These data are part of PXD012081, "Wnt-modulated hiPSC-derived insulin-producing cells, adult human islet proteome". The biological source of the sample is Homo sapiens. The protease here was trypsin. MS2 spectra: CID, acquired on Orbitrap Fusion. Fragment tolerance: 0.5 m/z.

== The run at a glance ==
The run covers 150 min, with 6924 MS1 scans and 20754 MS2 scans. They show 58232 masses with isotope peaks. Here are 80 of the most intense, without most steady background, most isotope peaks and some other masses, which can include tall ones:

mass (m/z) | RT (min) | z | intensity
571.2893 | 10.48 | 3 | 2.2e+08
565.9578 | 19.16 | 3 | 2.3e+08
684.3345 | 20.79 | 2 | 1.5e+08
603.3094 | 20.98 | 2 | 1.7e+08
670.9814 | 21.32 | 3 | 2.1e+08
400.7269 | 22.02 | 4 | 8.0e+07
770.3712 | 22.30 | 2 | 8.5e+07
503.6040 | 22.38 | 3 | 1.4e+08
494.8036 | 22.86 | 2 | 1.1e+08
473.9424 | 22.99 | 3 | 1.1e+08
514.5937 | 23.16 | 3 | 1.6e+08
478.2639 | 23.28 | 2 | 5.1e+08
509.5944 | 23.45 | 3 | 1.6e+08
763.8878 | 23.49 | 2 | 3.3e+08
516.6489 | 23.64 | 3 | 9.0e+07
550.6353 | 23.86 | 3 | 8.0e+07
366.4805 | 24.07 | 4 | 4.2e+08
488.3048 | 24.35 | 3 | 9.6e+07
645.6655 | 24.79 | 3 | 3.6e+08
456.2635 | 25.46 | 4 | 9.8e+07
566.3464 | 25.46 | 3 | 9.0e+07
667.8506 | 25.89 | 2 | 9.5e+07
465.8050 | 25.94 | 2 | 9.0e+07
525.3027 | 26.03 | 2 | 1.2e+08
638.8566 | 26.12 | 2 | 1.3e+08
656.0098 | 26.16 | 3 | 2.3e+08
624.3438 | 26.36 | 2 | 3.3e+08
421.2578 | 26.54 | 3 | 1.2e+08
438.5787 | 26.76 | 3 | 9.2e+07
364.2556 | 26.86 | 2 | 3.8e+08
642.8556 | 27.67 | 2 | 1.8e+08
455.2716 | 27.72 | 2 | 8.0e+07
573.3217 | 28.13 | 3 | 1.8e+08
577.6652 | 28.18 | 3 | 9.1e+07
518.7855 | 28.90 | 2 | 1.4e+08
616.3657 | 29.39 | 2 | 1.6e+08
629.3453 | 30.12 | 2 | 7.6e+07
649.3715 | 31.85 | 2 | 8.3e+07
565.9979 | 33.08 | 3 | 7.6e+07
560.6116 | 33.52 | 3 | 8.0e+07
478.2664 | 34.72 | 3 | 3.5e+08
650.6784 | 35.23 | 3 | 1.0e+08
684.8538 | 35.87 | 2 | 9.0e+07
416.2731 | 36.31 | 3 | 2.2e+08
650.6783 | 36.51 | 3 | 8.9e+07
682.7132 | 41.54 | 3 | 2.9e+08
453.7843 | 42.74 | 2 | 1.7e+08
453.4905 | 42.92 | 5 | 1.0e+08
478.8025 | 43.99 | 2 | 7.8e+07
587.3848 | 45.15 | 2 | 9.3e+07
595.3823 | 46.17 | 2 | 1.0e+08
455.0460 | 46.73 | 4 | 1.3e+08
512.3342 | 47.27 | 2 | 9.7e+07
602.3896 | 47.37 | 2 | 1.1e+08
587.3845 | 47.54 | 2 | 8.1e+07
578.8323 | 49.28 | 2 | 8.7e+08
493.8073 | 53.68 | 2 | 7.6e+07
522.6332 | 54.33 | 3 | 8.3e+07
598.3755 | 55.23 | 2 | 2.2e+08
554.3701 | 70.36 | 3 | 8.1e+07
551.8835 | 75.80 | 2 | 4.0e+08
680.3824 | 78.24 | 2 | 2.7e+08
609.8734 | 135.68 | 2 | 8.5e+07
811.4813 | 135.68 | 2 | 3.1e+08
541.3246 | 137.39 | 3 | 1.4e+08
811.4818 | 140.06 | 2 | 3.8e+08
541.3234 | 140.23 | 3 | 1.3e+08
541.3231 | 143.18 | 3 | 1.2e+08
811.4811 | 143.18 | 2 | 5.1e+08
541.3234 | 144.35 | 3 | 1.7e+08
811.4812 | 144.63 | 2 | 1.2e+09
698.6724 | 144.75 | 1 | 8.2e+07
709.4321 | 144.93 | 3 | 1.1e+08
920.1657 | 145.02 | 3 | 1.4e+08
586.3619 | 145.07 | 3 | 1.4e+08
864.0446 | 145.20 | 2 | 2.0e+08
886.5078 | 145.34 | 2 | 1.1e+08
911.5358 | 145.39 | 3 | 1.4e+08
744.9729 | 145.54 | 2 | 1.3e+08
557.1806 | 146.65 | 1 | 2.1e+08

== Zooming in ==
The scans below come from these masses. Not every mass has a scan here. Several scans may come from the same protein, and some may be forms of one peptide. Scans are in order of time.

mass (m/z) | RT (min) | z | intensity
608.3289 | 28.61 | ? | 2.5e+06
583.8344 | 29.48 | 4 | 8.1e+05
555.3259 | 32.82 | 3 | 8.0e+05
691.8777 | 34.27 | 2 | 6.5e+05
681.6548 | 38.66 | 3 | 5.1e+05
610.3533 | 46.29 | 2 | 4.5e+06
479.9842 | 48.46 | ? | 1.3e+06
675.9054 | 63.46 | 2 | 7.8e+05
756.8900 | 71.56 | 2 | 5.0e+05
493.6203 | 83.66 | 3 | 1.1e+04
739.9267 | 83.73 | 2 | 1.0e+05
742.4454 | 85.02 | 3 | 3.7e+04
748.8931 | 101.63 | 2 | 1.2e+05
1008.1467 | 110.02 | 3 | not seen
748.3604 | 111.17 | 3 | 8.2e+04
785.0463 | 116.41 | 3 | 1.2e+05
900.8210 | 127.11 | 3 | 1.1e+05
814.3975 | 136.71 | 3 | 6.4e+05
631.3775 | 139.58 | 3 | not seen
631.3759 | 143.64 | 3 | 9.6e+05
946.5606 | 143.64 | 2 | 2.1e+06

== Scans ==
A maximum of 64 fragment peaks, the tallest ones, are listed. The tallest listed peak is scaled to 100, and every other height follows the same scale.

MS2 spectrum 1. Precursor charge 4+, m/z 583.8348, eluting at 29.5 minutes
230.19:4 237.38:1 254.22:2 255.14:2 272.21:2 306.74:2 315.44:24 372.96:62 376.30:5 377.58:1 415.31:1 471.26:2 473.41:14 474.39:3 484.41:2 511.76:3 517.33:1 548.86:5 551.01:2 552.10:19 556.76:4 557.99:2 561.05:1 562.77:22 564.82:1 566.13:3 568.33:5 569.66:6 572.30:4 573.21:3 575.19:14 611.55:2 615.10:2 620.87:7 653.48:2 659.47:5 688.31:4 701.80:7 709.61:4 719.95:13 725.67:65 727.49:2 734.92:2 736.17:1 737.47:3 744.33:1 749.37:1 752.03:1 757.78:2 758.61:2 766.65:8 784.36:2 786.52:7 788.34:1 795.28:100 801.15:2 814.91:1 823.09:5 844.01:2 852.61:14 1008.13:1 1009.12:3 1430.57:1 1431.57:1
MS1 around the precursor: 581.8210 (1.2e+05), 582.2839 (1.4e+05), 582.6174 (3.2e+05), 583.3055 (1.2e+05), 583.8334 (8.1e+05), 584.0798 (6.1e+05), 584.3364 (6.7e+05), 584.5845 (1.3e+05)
Top candidate: [TMT6plex]-GQC[Carbamidomethyl]IINSNK[TMT6plex]DDRPK[TMT6plex] [90%]
From: Afamin (AFM, P43652)
Fragment matches:
376.30 → y1
473.41 → y2
315.44 → y3++
372.96 → y4++
709.61 → y8++
766.65 → y9++
823.09 → y10++
575.19 → b3
688.31 → b4
737.47 → b9++
795.28 → b10++
852.61 → b11++
611.55 → y3-H2O
474.39 → y2 isotope

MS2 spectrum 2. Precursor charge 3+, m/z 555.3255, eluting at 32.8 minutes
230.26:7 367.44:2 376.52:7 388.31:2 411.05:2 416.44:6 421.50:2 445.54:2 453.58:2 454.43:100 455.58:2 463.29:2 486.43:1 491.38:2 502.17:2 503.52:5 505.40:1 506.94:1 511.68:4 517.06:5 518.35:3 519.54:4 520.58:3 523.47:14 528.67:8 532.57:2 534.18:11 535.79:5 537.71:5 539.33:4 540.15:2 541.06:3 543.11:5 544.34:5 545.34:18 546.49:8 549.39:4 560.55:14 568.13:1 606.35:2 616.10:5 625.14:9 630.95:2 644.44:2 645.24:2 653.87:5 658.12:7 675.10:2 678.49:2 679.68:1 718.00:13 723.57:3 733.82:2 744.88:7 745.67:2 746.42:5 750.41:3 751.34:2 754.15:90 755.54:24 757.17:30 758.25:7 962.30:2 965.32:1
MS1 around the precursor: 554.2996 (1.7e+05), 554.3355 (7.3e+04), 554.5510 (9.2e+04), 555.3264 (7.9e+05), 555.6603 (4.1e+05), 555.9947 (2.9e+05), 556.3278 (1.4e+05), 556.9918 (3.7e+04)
Top candidate: [TMT6plex]-WEPDSSK[TMT6plex]K[TMT6plex] [99%]
From: Kinetochore-associated protein 1 (KNTC1, P50748)
Fragment matches:
376.52 → y1
454.43 → y4++
560.55 → y6++
625.14 → y7++
416.44 → b1
545.34 → b2
757.17 → b4
546.49 → b2 isotope
758.25 → b4 isotope

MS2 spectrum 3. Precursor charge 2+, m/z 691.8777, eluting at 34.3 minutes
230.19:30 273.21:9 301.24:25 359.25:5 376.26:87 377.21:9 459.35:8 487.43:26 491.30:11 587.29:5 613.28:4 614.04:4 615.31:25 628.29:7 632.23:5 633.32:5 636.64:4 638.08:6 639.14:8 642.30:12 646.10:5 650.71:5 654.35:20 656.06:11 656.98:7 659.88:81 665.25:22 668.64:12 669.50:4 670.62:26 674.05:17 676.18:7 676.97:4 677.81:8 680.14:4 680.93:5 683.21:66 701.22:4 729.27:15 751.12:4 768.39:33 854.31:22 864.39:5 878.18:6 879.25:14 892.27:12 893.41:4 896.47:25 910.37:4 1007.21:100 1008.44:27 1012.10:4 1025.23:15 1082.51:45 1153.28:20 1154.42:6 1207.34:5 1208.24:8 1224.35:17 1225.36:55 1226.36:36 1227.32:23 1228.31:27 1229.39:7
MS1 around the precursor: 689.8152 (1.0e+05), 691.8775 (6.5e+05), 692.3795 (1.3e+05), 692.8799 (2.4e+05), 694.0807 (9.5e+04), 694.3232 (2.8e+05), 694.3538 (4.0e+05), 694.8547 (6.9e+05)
Top candidate: [TMT6plex]-AWQNYDK[TMT6plex] [99%]
From: Kinetochore-associated protein 1 (KNTC1, P50748)
Fragment matches:
376.26 → y1
491.30 → y2
654.35 → y3
768.39 → y4
896.47 → y5
1082.51 → y6
301.24 → b1
487.43 → b2
615.31 → b3
729.27 → b4
359.25 → y1-NH3
273.21 → a1
459.35 → a2
587.29 → a3
864.39 → a5
683.21 → precursor-H2O++
377.21 → y1 isotope

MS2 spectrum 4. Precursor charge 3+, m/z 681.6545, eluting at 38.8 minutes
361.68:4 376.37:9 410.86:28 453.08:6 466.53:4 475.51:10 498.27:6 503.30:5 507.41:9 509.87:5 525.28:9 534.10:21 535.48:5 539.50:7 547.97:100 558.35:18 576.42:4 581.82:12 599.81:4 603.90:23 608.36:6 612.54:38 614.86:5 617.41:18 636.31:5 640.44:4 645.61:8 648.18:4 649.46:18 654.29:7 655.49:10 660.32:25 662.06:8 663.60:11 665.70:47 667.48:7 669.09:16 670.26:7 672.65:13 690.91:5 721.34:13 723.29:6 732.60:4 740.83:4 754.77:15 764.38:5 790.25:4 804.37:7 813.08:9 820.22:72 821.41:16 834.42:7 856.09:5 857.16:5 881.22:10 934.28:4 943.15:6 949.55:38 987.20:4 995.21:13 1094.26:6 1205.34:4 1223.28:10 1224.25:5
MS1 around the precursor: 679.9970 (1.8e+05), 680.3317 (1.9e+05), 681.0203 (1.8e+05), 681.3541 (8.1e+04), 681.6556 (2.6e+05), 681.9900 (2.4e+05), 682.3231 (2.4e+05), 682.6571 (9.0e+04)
Top candidate: [TMT6plex]-NTIYC[Carbamidomethyl]NVEPSESNMR [99%]
From: Mediator of RNA polymerase II transcription subunit 12 (MED12, Q93074)
Fragment matches:
636.31 → y5
723.29 → y6
820.22 → y7
410.86 → y7++
949.55 → y8
475.51 → y8++
581.82 → y10++
558.35 → b3
721.34 → b4
881.22 → b5
995.21 → b6
547.97 → b7++
1223.28 → b8
612.54 → b8++
821.41 → y7 isotope
1224.25 → b8 isotope

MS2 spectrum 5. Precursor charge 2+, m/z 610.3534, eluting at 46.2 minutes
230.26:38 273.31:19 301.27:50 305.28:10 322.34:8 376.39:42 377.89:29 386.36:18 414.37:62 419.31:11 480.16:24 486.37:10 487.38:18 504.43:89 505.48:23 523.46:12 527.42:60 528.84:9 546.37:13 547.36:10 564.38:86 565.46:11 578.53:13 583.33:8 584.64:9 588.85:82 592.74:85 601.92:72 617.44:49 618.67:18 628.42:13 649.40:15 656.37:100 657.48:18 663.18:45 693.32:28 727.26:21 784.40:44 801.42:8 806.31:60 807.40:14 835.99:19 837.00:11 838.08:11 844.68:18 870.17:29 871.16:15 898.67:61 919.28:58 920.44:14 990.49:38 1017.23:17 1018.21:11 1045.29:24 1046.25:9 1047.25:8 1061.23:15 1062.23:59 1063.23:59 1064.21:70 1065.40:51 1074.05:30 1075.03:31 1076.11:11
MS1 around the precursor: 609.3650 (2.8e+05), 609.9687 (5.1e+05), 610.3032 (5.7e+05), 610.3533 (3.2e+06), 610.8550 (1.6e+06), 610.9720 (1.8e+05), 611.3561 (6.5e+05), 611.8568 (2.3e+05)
Top candidate: [TMT6plex]-AILEQNFR [99%]
From: Tripartite motif-containing protein 29 (TRIM29, Q14134)
Fragment matches:
322.34 → y2
564.38 → y4
693.32 → y5
806.31 → y6
919.28 → y7
301.27 → b1
414.37 → b2
527.42 → b3
656.37 → b4
784.40 → b5
898.67 → b6
305.28 → y2-NH3
419.31 → y3-NH3
273.31 → a1
386.36 → a2
565.46 → y4 isotope
657.48 → b4 isotope
807.40 → y6 isotope
920.44 → y7 isotope

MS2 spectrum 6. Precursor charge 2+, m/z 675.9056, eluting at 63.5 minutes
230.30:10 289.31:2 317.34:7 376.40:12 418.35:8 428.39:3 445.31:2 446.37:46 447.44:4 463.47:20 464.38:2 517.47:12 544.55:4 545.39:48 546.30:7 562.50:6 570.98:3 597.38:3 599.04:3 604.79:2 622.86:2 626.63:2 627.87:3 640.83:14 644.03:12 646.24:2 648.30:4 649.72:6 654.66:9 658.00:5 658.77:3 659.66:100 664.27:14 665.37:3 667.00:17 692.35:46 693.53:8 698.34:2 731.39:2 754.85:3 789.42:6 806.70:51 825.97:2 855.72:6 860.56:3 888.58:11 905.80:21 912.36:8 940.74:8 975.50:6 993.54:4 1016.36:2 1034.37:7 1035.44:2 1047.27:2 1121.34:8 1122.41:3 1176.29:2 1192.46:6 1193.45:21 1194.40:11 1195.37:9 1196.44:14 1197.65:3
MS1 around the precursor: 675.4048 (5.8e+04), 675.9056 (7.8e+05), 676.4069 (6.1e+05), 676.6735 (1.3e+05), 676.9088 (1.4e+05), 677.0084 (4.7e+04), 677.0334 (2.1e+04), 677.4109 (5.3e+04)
Top candidate: [TMT6plex]-SEVFPVSK[TMT6plex] [99%]
From: Telomere-associated protein RIF1 (RIF1, Q5UIP0)
Fragment matches:
376.40 → y1
463.47 → y2
562.50 → y3
659.66 → y4
806.70 → y5
905.80 → y6
317.34 → b1
446.37 → b2
545.39 → b3
692.35 → b4
888.58 → b6
975.50 → b7
445.31 → y2-H2O
544.55 → y3-H2O
428.39 → b2-H2O
289.31 → a1
418.35 → a2
517.47 → a3
667.00 → precursor-H2O++
447.44 → b2 isotope
464.38 → y2 isotope
546.30 → b3 isotope
693.53 → b4 isotope

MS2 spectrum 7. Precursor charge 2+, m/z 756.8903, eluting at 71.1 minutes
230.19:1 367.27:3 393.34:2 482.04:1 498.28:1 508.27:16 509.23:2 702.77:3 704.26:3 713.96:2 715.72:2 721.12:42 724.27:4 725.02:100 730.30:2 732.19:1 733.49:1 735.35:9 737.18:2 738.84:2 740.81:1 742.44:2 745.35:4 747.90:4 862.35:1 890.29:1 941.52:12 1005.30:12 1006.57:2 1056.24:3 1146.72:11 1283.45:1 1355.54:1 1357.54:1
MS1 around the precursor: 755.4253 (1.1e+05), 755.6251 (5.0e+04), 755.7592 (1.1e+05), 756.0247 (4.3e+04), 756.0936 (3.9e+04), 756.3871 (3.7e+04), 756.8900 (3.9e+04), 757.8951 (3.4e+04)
Top candidate: [TMT6plex]-YDPVWM[Oxidation]TVTR [90%]
From: DNA repair protein complementing XP-C cells (XPC, Q01831)
Fragment matches:
1005.30 → y8
508.27 → b2
704.26 → b4
747.90 → precursor-H2O++
509.23 → b2 isotope

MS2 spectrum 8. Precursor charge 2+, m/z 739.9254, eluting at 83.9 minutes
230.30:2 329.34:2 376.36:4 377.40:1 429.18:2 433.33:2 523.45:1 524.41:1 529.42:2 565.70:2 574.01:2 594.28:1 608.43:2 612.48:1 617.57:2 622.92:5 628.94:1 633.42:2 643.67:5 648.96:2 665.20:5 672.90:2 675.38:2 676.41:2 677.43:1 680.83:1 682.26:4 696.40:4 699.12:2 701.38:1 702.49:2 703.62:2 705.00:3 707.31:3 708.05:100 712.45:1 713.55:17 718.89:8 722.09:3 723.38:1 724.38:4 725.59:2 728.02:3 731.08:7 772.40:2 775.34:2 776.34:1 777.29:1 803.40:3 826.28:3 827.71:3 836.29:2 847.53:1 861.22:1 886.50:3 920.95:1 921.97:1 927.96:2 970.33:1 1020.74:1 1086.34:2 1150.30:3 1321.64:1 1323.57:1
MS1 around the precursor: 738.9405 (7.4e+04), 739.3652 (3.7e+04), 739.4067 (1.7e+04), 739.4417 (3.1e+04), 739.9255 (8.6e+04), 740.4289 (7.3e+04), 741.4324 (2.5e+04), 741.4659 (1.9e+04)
Top candidate: [TMT6plex]-VSLM[Oxidation]C[Carbamidomethyl]PLGK[TMT6plex] [90%]
From: E3 SUMO-protein ligase PIAS2 (PIAS2, O75928) (or a close relative)
Fragment matches:
376.36 → y1
803.40 → y5
676.41 → b4
731.08 → precursor-H2O++
377.40 → y1 isotope
677.43 → b4 isotope

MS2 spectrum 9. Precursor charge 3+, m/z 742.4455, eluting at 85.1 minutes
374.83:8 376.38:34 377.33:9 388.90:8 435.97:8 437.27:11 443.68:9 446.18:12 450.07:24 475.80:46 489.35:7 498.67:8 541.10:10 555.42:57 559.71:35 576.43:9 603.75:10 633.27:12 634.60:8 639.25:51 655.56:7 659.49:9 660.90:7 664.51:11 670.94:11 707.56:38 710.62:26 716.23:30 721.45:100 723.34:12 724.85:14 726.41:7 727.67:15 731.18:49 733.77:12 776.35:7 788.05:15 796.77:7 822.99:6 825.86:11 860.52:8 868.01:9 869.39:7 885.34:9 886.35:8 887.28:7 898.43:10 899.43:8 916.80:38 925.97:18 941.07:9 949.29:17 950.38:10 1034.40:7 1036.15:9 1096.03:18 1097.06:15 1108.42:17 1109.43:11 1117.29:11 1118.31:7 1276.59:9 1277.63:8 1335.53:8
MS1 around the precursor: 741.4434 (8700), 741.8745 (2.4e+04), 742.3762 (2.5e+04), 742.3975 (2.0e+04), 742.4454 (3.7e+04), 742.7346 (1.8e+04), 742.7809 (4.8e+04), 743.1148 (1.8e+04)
Top candidate: [TMT6plex]-DK[TMT6plex]PVPLPAPEM[Oxidation]TVK[TMT6plex] [99%]
From: Bromodomain-containing protein 8 (BRD8, Q9H0E9)
Fragment matches:
376.38 → y1
576.43 → y3
723.34 → y4
949.29 → y6
1117.29 → y8
559.71 → y8++
664.51 → y10++
941.07 → y13++
898.43 → b4
1108.42 → b6
603.75 → b7++
1276.59 → b8
639.25 → b8++
825.86 → b11++
925.97 → b13++
377.33 → y1 isotope
950.38 → y6 isotope
1109.43 → b6 isotope
1118.31 → y8 isotope
1277.63 → b8 isotope

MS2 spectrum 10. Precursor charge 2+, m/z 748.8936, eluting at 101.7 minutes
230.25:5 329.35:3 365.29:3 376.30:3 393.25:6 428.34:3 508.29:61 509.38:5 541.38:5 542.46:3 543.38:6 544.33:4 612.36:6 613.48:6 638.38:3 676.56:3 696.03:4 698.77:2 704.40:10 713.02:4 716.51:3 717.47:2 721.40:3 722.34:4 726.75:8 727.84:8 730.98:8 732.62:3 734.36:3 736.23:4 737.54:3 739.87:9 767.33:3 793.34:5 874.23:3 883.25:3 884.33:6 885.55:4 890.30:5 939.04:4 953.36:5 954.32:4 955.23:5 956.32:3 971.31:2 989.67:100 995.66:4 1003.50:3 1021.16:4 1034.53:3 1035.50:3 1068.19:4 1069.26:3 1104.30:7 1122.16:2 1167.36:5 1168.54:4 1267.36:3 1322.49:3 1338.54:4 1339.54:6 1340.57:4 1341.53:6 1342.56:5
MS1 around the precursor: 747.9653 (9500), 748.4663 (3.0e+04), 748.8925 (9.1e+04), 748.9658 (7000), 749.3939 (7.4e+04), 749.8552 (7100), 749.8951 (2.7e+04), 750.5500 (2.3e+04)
Relative to scan 7, this peptide measures about 15.99 Da lighter. The peaks in common include that scan's b2 and b4. Moved by the same mass: scan 7's y8 to 989.67.
Top candidate: [TMT6plex]-YDPVWMTVTR [99%]
From: DNA repair protein complementing XP-C cells (XPC, Q01831)
Fragment matches:
793.34 → y6
989.67 → y8
393.25 → b1
508.29 → b2
704.40 → b4
1003.50 → b6-H2O
365.29 → a1
739.87 → precursor-H2O++
509.38 → b2 isotope

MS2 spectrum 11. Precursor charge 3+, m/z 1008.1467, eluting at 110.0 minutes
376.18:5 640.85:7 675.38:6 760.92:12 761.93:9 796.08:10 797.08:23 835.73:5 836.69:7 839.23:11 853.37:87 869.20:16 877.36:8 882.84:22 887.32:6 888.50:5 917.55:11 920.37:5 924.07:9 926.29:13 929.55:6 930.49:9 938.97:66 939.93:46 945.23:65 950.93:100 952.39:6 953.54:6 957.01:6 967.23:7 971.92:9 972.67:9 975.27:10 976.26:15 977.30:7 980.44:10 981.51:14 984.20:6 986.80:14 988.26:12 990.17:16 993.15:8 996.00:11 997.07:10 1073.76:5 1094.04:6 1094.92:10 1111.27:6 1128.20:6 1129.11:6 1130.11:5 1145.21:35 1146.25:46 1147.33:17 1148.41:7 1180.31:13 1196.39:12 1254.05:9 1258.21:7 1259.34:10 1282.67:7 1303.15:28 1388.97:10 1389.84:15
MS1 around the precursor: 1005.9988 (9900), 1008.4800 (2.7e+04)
Top candidate: not identified

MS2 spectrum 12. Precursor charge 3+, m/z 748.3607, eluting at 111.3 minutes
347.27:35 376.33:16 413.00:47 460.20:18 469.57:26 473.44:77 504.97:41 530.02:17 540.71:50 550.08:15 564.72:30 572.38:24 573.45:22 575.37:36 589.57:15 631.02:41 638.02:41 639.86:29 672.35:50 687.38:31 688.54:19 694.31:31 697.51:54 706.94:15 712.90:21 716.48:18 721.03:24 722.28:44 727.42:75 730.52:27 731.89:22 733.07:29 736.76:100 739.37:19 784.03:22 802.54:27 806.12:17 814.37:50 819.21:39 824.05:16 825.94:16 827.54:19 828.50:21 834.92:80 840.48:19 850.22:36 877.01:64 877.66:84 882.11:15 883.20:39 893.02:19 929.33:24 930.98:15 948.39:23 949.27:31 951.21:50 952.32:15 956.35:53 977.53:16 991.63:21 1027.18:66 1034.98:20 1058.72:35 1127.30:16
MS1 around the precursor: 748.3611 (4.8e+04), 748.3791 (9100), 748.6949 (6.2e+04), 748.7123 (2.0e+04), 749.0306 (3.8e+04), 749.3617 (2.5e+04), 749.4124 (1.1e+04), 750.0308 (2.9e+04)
Top candidate: [TMT6plex]-IDTIAADESFTQM[Oxidation]DLGDR [99%]
From: Ephrin type-A receptor 6 (EPHA6, Q9UF33) (or a close relative)
Fragment matches:
347.27 → y3
460.20 → y4
575.37 → y5
722.28 → y6
850.22 → y7
550.08 → y9++
672.35 → b4
814.37 → b6
929.33 → b7
697.51 → b11++
834.92 → b13++
949.27 → b15++
977.53 → b16++
1034.98 → b17++
638.02 → b10-H2O++
825.94 → b13-H2O++
951.21 → y8 or y17++

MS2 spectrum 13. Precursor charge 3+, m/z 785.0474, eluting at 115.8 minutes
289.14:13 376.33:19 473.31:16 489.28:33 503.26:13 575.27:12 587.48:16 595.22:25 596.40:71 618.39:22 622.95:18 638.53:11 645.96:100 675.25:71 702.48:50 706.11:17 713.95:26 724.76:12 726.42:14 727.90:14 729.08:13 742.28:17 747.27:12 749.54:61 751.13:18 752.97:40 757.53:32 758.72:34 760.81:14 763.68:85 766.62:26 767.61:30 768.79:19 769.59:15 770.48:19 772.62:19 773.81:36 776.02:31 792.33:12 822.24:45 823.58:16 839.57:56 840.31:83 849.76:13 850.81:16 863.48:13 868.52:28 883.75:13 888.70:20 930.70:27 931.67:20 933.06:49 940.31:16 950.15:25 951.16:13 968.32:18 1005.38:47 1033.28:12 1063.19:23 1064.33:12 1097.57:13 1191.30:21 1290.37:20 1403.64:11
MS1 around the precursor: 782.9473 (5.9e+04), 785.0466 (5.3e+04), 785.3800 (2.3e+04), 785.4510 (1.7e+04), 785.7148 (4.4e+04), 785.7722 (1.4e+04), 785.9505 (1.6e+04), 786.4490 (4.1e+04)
Top candidate: [TMT6plex]-QSSAESDAWVLQFGEAENR [99%]
From: Protein mab-21-like 2 (MAB21L2, Q9Y586)
Fragment matches:
289.14 → y2
489.28 → y4
618.39 → y5
675.25 → y6
822.24 → y7
950.15 → y8
767.61 → y13++
1005.38 → b8
1191.30 → b9
596.40 → b9++
1290.37 → b10
645.96 → b10++
1403.64 → b11
702.48 → b11++
766.62 → b12++
840.31 → b13++
868.52 → b14++
933.06 → b15++
968.32 → b16++
1033.28 → b17++
757.53 → b12-H2O++
575.27 → a4
951.16 → y8 isotope

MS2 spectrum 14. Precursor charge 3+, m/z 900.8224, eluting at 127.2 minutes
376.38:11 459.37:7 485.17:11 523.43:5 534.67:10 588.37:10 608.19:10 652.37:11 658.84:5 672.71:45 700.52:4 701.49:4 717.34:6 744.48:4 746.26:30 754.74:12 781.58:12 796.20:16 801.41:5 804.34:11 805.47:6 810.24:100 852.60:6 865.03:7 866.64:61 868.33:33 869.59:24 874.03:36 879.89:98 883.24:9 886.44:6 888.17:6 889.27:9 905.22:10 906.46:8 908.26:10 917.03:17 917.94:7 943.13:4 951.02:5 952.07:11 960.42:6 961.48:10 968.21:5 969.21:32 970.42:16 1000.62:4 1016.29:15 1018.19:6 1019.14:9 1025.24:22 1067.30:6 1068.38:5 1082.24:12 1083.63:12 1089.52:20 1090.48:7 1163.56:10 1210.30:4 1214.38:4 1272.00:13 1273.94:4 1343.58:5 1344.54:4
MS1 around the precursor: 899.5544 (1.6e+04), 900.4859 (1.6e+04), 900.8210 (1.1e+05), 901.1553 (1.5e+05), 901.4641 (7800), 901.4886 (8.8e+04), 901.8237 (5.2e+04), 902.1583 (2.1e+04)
Top candidate: [TMT6plex]-IRQNVQVFEFQLTSEEM[Oxidation]K[TMT6plex] [99%]
From: Aldo-keto reductase family 1 member C1 (AKR1C1, Q04828) (or a close relative)
Fragment matches:
376.38 → y1
523.43 → y2
652.37 → y3
781.58 → y4
868.33 → y5
969.21 → y6
534.67 → b7++
608.19 → b8++
1343.58 → b9
672.71 → b9++
746.26 → b10++
810.24 → b11++
866.64 → b12++
917.03 → b13++
960.42 → b14++
1025.24 → b15++
1089.52 → b16++
1163.56 → b17++
908.26 → b13-H2O++
1016.29 → b15-H2O++
485.17 → y6++ or b6++
1344.54 → b9 isotope

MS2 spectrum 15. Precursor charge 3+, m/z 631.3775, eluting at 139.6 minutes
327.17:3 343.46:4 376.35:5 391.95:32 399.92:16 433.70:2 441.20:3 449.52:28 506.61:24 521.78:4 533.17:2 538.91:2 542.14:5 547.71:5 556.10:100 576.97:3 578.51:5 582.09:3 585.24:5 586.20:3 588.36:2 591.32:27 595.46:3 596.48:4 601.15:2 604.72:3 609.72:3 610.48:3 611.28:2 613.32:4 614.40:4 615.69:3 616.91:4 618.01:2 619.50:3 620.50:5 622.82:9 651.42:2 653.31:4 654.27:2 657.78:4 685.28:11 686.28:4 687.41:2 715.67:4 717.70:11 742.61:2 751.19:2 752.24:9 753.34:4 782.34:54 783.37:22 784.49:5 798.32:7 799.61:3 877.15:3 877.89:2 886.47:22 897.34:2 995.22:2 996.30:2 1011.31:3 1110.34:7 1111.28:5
Top candidate: [TMT6plex]-DIQVIVNVPPTIQAR [99%]
From: Neural cell adhesion molecule 1 (NCAM1, P13591)
Fragment matches:
588.36 → y5
782.34 → y7
391.95 → y7++
547.71 → y10++
717.70 → y13++
798.32 → b5
399.92 → b5++
449.52 → b6++
506.61 → b7++
556.10 → b8++
685.28 → y6 or b4
783.37 → y7 isotope

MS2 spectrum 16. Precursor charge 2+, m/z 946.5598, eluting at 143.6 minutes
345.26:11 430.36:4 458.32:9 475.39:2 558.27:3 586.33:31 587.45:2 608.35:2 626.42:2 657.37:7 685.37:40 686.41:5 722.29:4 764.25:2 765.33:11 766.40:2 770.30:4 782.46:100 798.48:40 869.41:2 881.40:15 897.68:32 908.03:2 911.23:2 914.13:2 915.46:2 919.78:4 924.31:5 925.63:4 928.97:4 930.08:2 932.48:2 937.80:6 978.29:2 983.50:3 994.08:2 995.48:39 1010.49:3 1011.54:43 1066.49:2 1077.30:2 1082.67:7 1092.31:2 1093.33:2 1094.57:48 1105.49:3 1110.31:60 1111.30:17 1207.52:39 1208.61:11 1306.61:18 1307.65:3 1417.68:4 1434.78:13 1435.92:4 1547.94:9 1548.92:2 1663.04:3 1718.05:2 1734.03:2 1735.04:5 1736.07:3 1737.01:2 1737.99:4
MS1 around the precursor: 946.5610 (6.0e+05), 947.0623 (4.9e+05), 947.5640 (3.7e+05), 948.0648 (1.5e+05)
Top candidate: [TMT6plex]-DIQVIVNVPPTIQAR [99%]
From: Neural cell adhesion molecule 1 (NCAM1, P13591)
Fragment matches:
782.46 → y7
881.40 → y8
995.48 → y9
1094.57 → y10
1207.52 → y11
1306.61 → y12
1434.78 → y13
1547.94 → y14
345.26 → b1
458.32 → b2
586.33 → b3
798.48 → b5
897.68 → b6
1011.54 → b7
1718.05 → b14
764.25 → y7-H2O
1417.68 → y13-NH3
430.36 → a2
558.27 → a3
657.37 → a4
770.30 → a5
869.41 → a6
983.50 → a7
1082.67 → a8
685.37 → y6 or b4
765.33 → y7-NH3 or y14-H2O++
587.45 → b3 isotope
1208.61 → y11 isotope
1307.65 → y12 isotope
1435.92 → y13 isotope
1548.92 → y14 isotope

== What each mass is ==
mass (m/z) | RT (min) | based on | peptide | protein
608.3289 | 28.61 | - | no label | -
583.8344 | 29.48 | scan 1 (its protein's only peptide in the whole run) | [TMT6plex]-GQC[Carbamidomethyl]IINSNK[TMT6plex]DDRPK[TMT6plex] | AFM (rests on one peptide)
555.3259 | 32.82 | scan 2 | [TMT6plex]-WEPDSSK[TMT6plex]K[TMT6plex] | KNTC1
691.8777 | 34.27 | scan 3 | [TMT6plex]-AWQNYDK[TMT6plex] | KNTC1
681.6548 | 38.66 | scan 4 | [TMT6plex]-NTIYC[Carbamidomethyl]NVEPSESNMR | MED12
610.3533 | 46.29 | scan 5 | [TMT6plex]-AILEQNFR | TRIM29
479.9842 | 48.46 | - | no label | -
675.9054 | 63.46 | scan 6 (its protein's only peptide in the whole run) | [TMT6plex]-SEVFPVSK[TMT6plex] | RIF1 (rests on one peptide)
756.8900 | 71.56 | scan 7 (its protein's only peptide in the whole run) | [TMT6plex]-YDPVWM[Oxidation]TVTR | XPC (rests on one peptide)
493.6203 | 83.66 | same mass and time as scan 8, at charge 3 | [TMT6plex]-VSLM[Oxidation]C[Carbamidomethyl]PLGK[TMT6plex] | PIAS2 (or a close relative)
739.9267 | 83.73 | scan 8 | [TMT6plex]-VSLM[Oxidation]C[Carbamidomethyl]PLGK[TMT6plex] | PIAS2 (or a close relative)
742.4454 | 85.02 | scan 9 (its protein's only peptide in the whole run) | [TMT6plex]-DK[TMT6plex]PVPLPAPEM[Oxidation]TVK[TMT6plex] | BRD8 (rests on one peptide)
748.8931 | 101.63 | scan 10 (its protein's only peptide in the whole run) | [TMT6plex]-YDPVWMTVTR | XPC (rests on one peptide)
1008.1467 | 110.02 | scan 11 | no label | -
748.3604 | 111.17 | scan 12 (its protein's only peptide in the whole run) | [TMT6plex]-IDTIAADESFTQM[Oxidation]DLGDR | EPHA6 (or a close relative) (rests on one peptide)
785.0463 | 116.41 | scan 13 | [TMT6plex]-QSSAESDAWVLQFGEAENR | MAB21L2
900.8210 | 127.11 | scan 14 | [TMT6plex]-IRQNVQVFEFQLTSEEM[Oxidation]K[TMT6plex] | AKR1C1 (or a close relative)
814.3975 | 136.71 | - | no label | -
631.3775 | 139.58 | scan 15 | [TMT6plex]-DIQVIVNVPPTIQAR | NCAM1
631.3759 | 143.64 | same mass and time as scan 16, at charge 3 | [TMT6plex]-DIQVIVNVPPTIQAR | NCAM1
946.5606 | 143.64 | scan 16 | [TMT6plex]-DIQVIVNVPPTIQAR | NCAM1

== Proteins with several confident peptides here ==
- Scans 2 and 3: 2 peptides of Kinetochore-associated protein 1 (KNTC1, P50748). These scans cover residues 233-240 and 1368-1374 of its 2209 residues.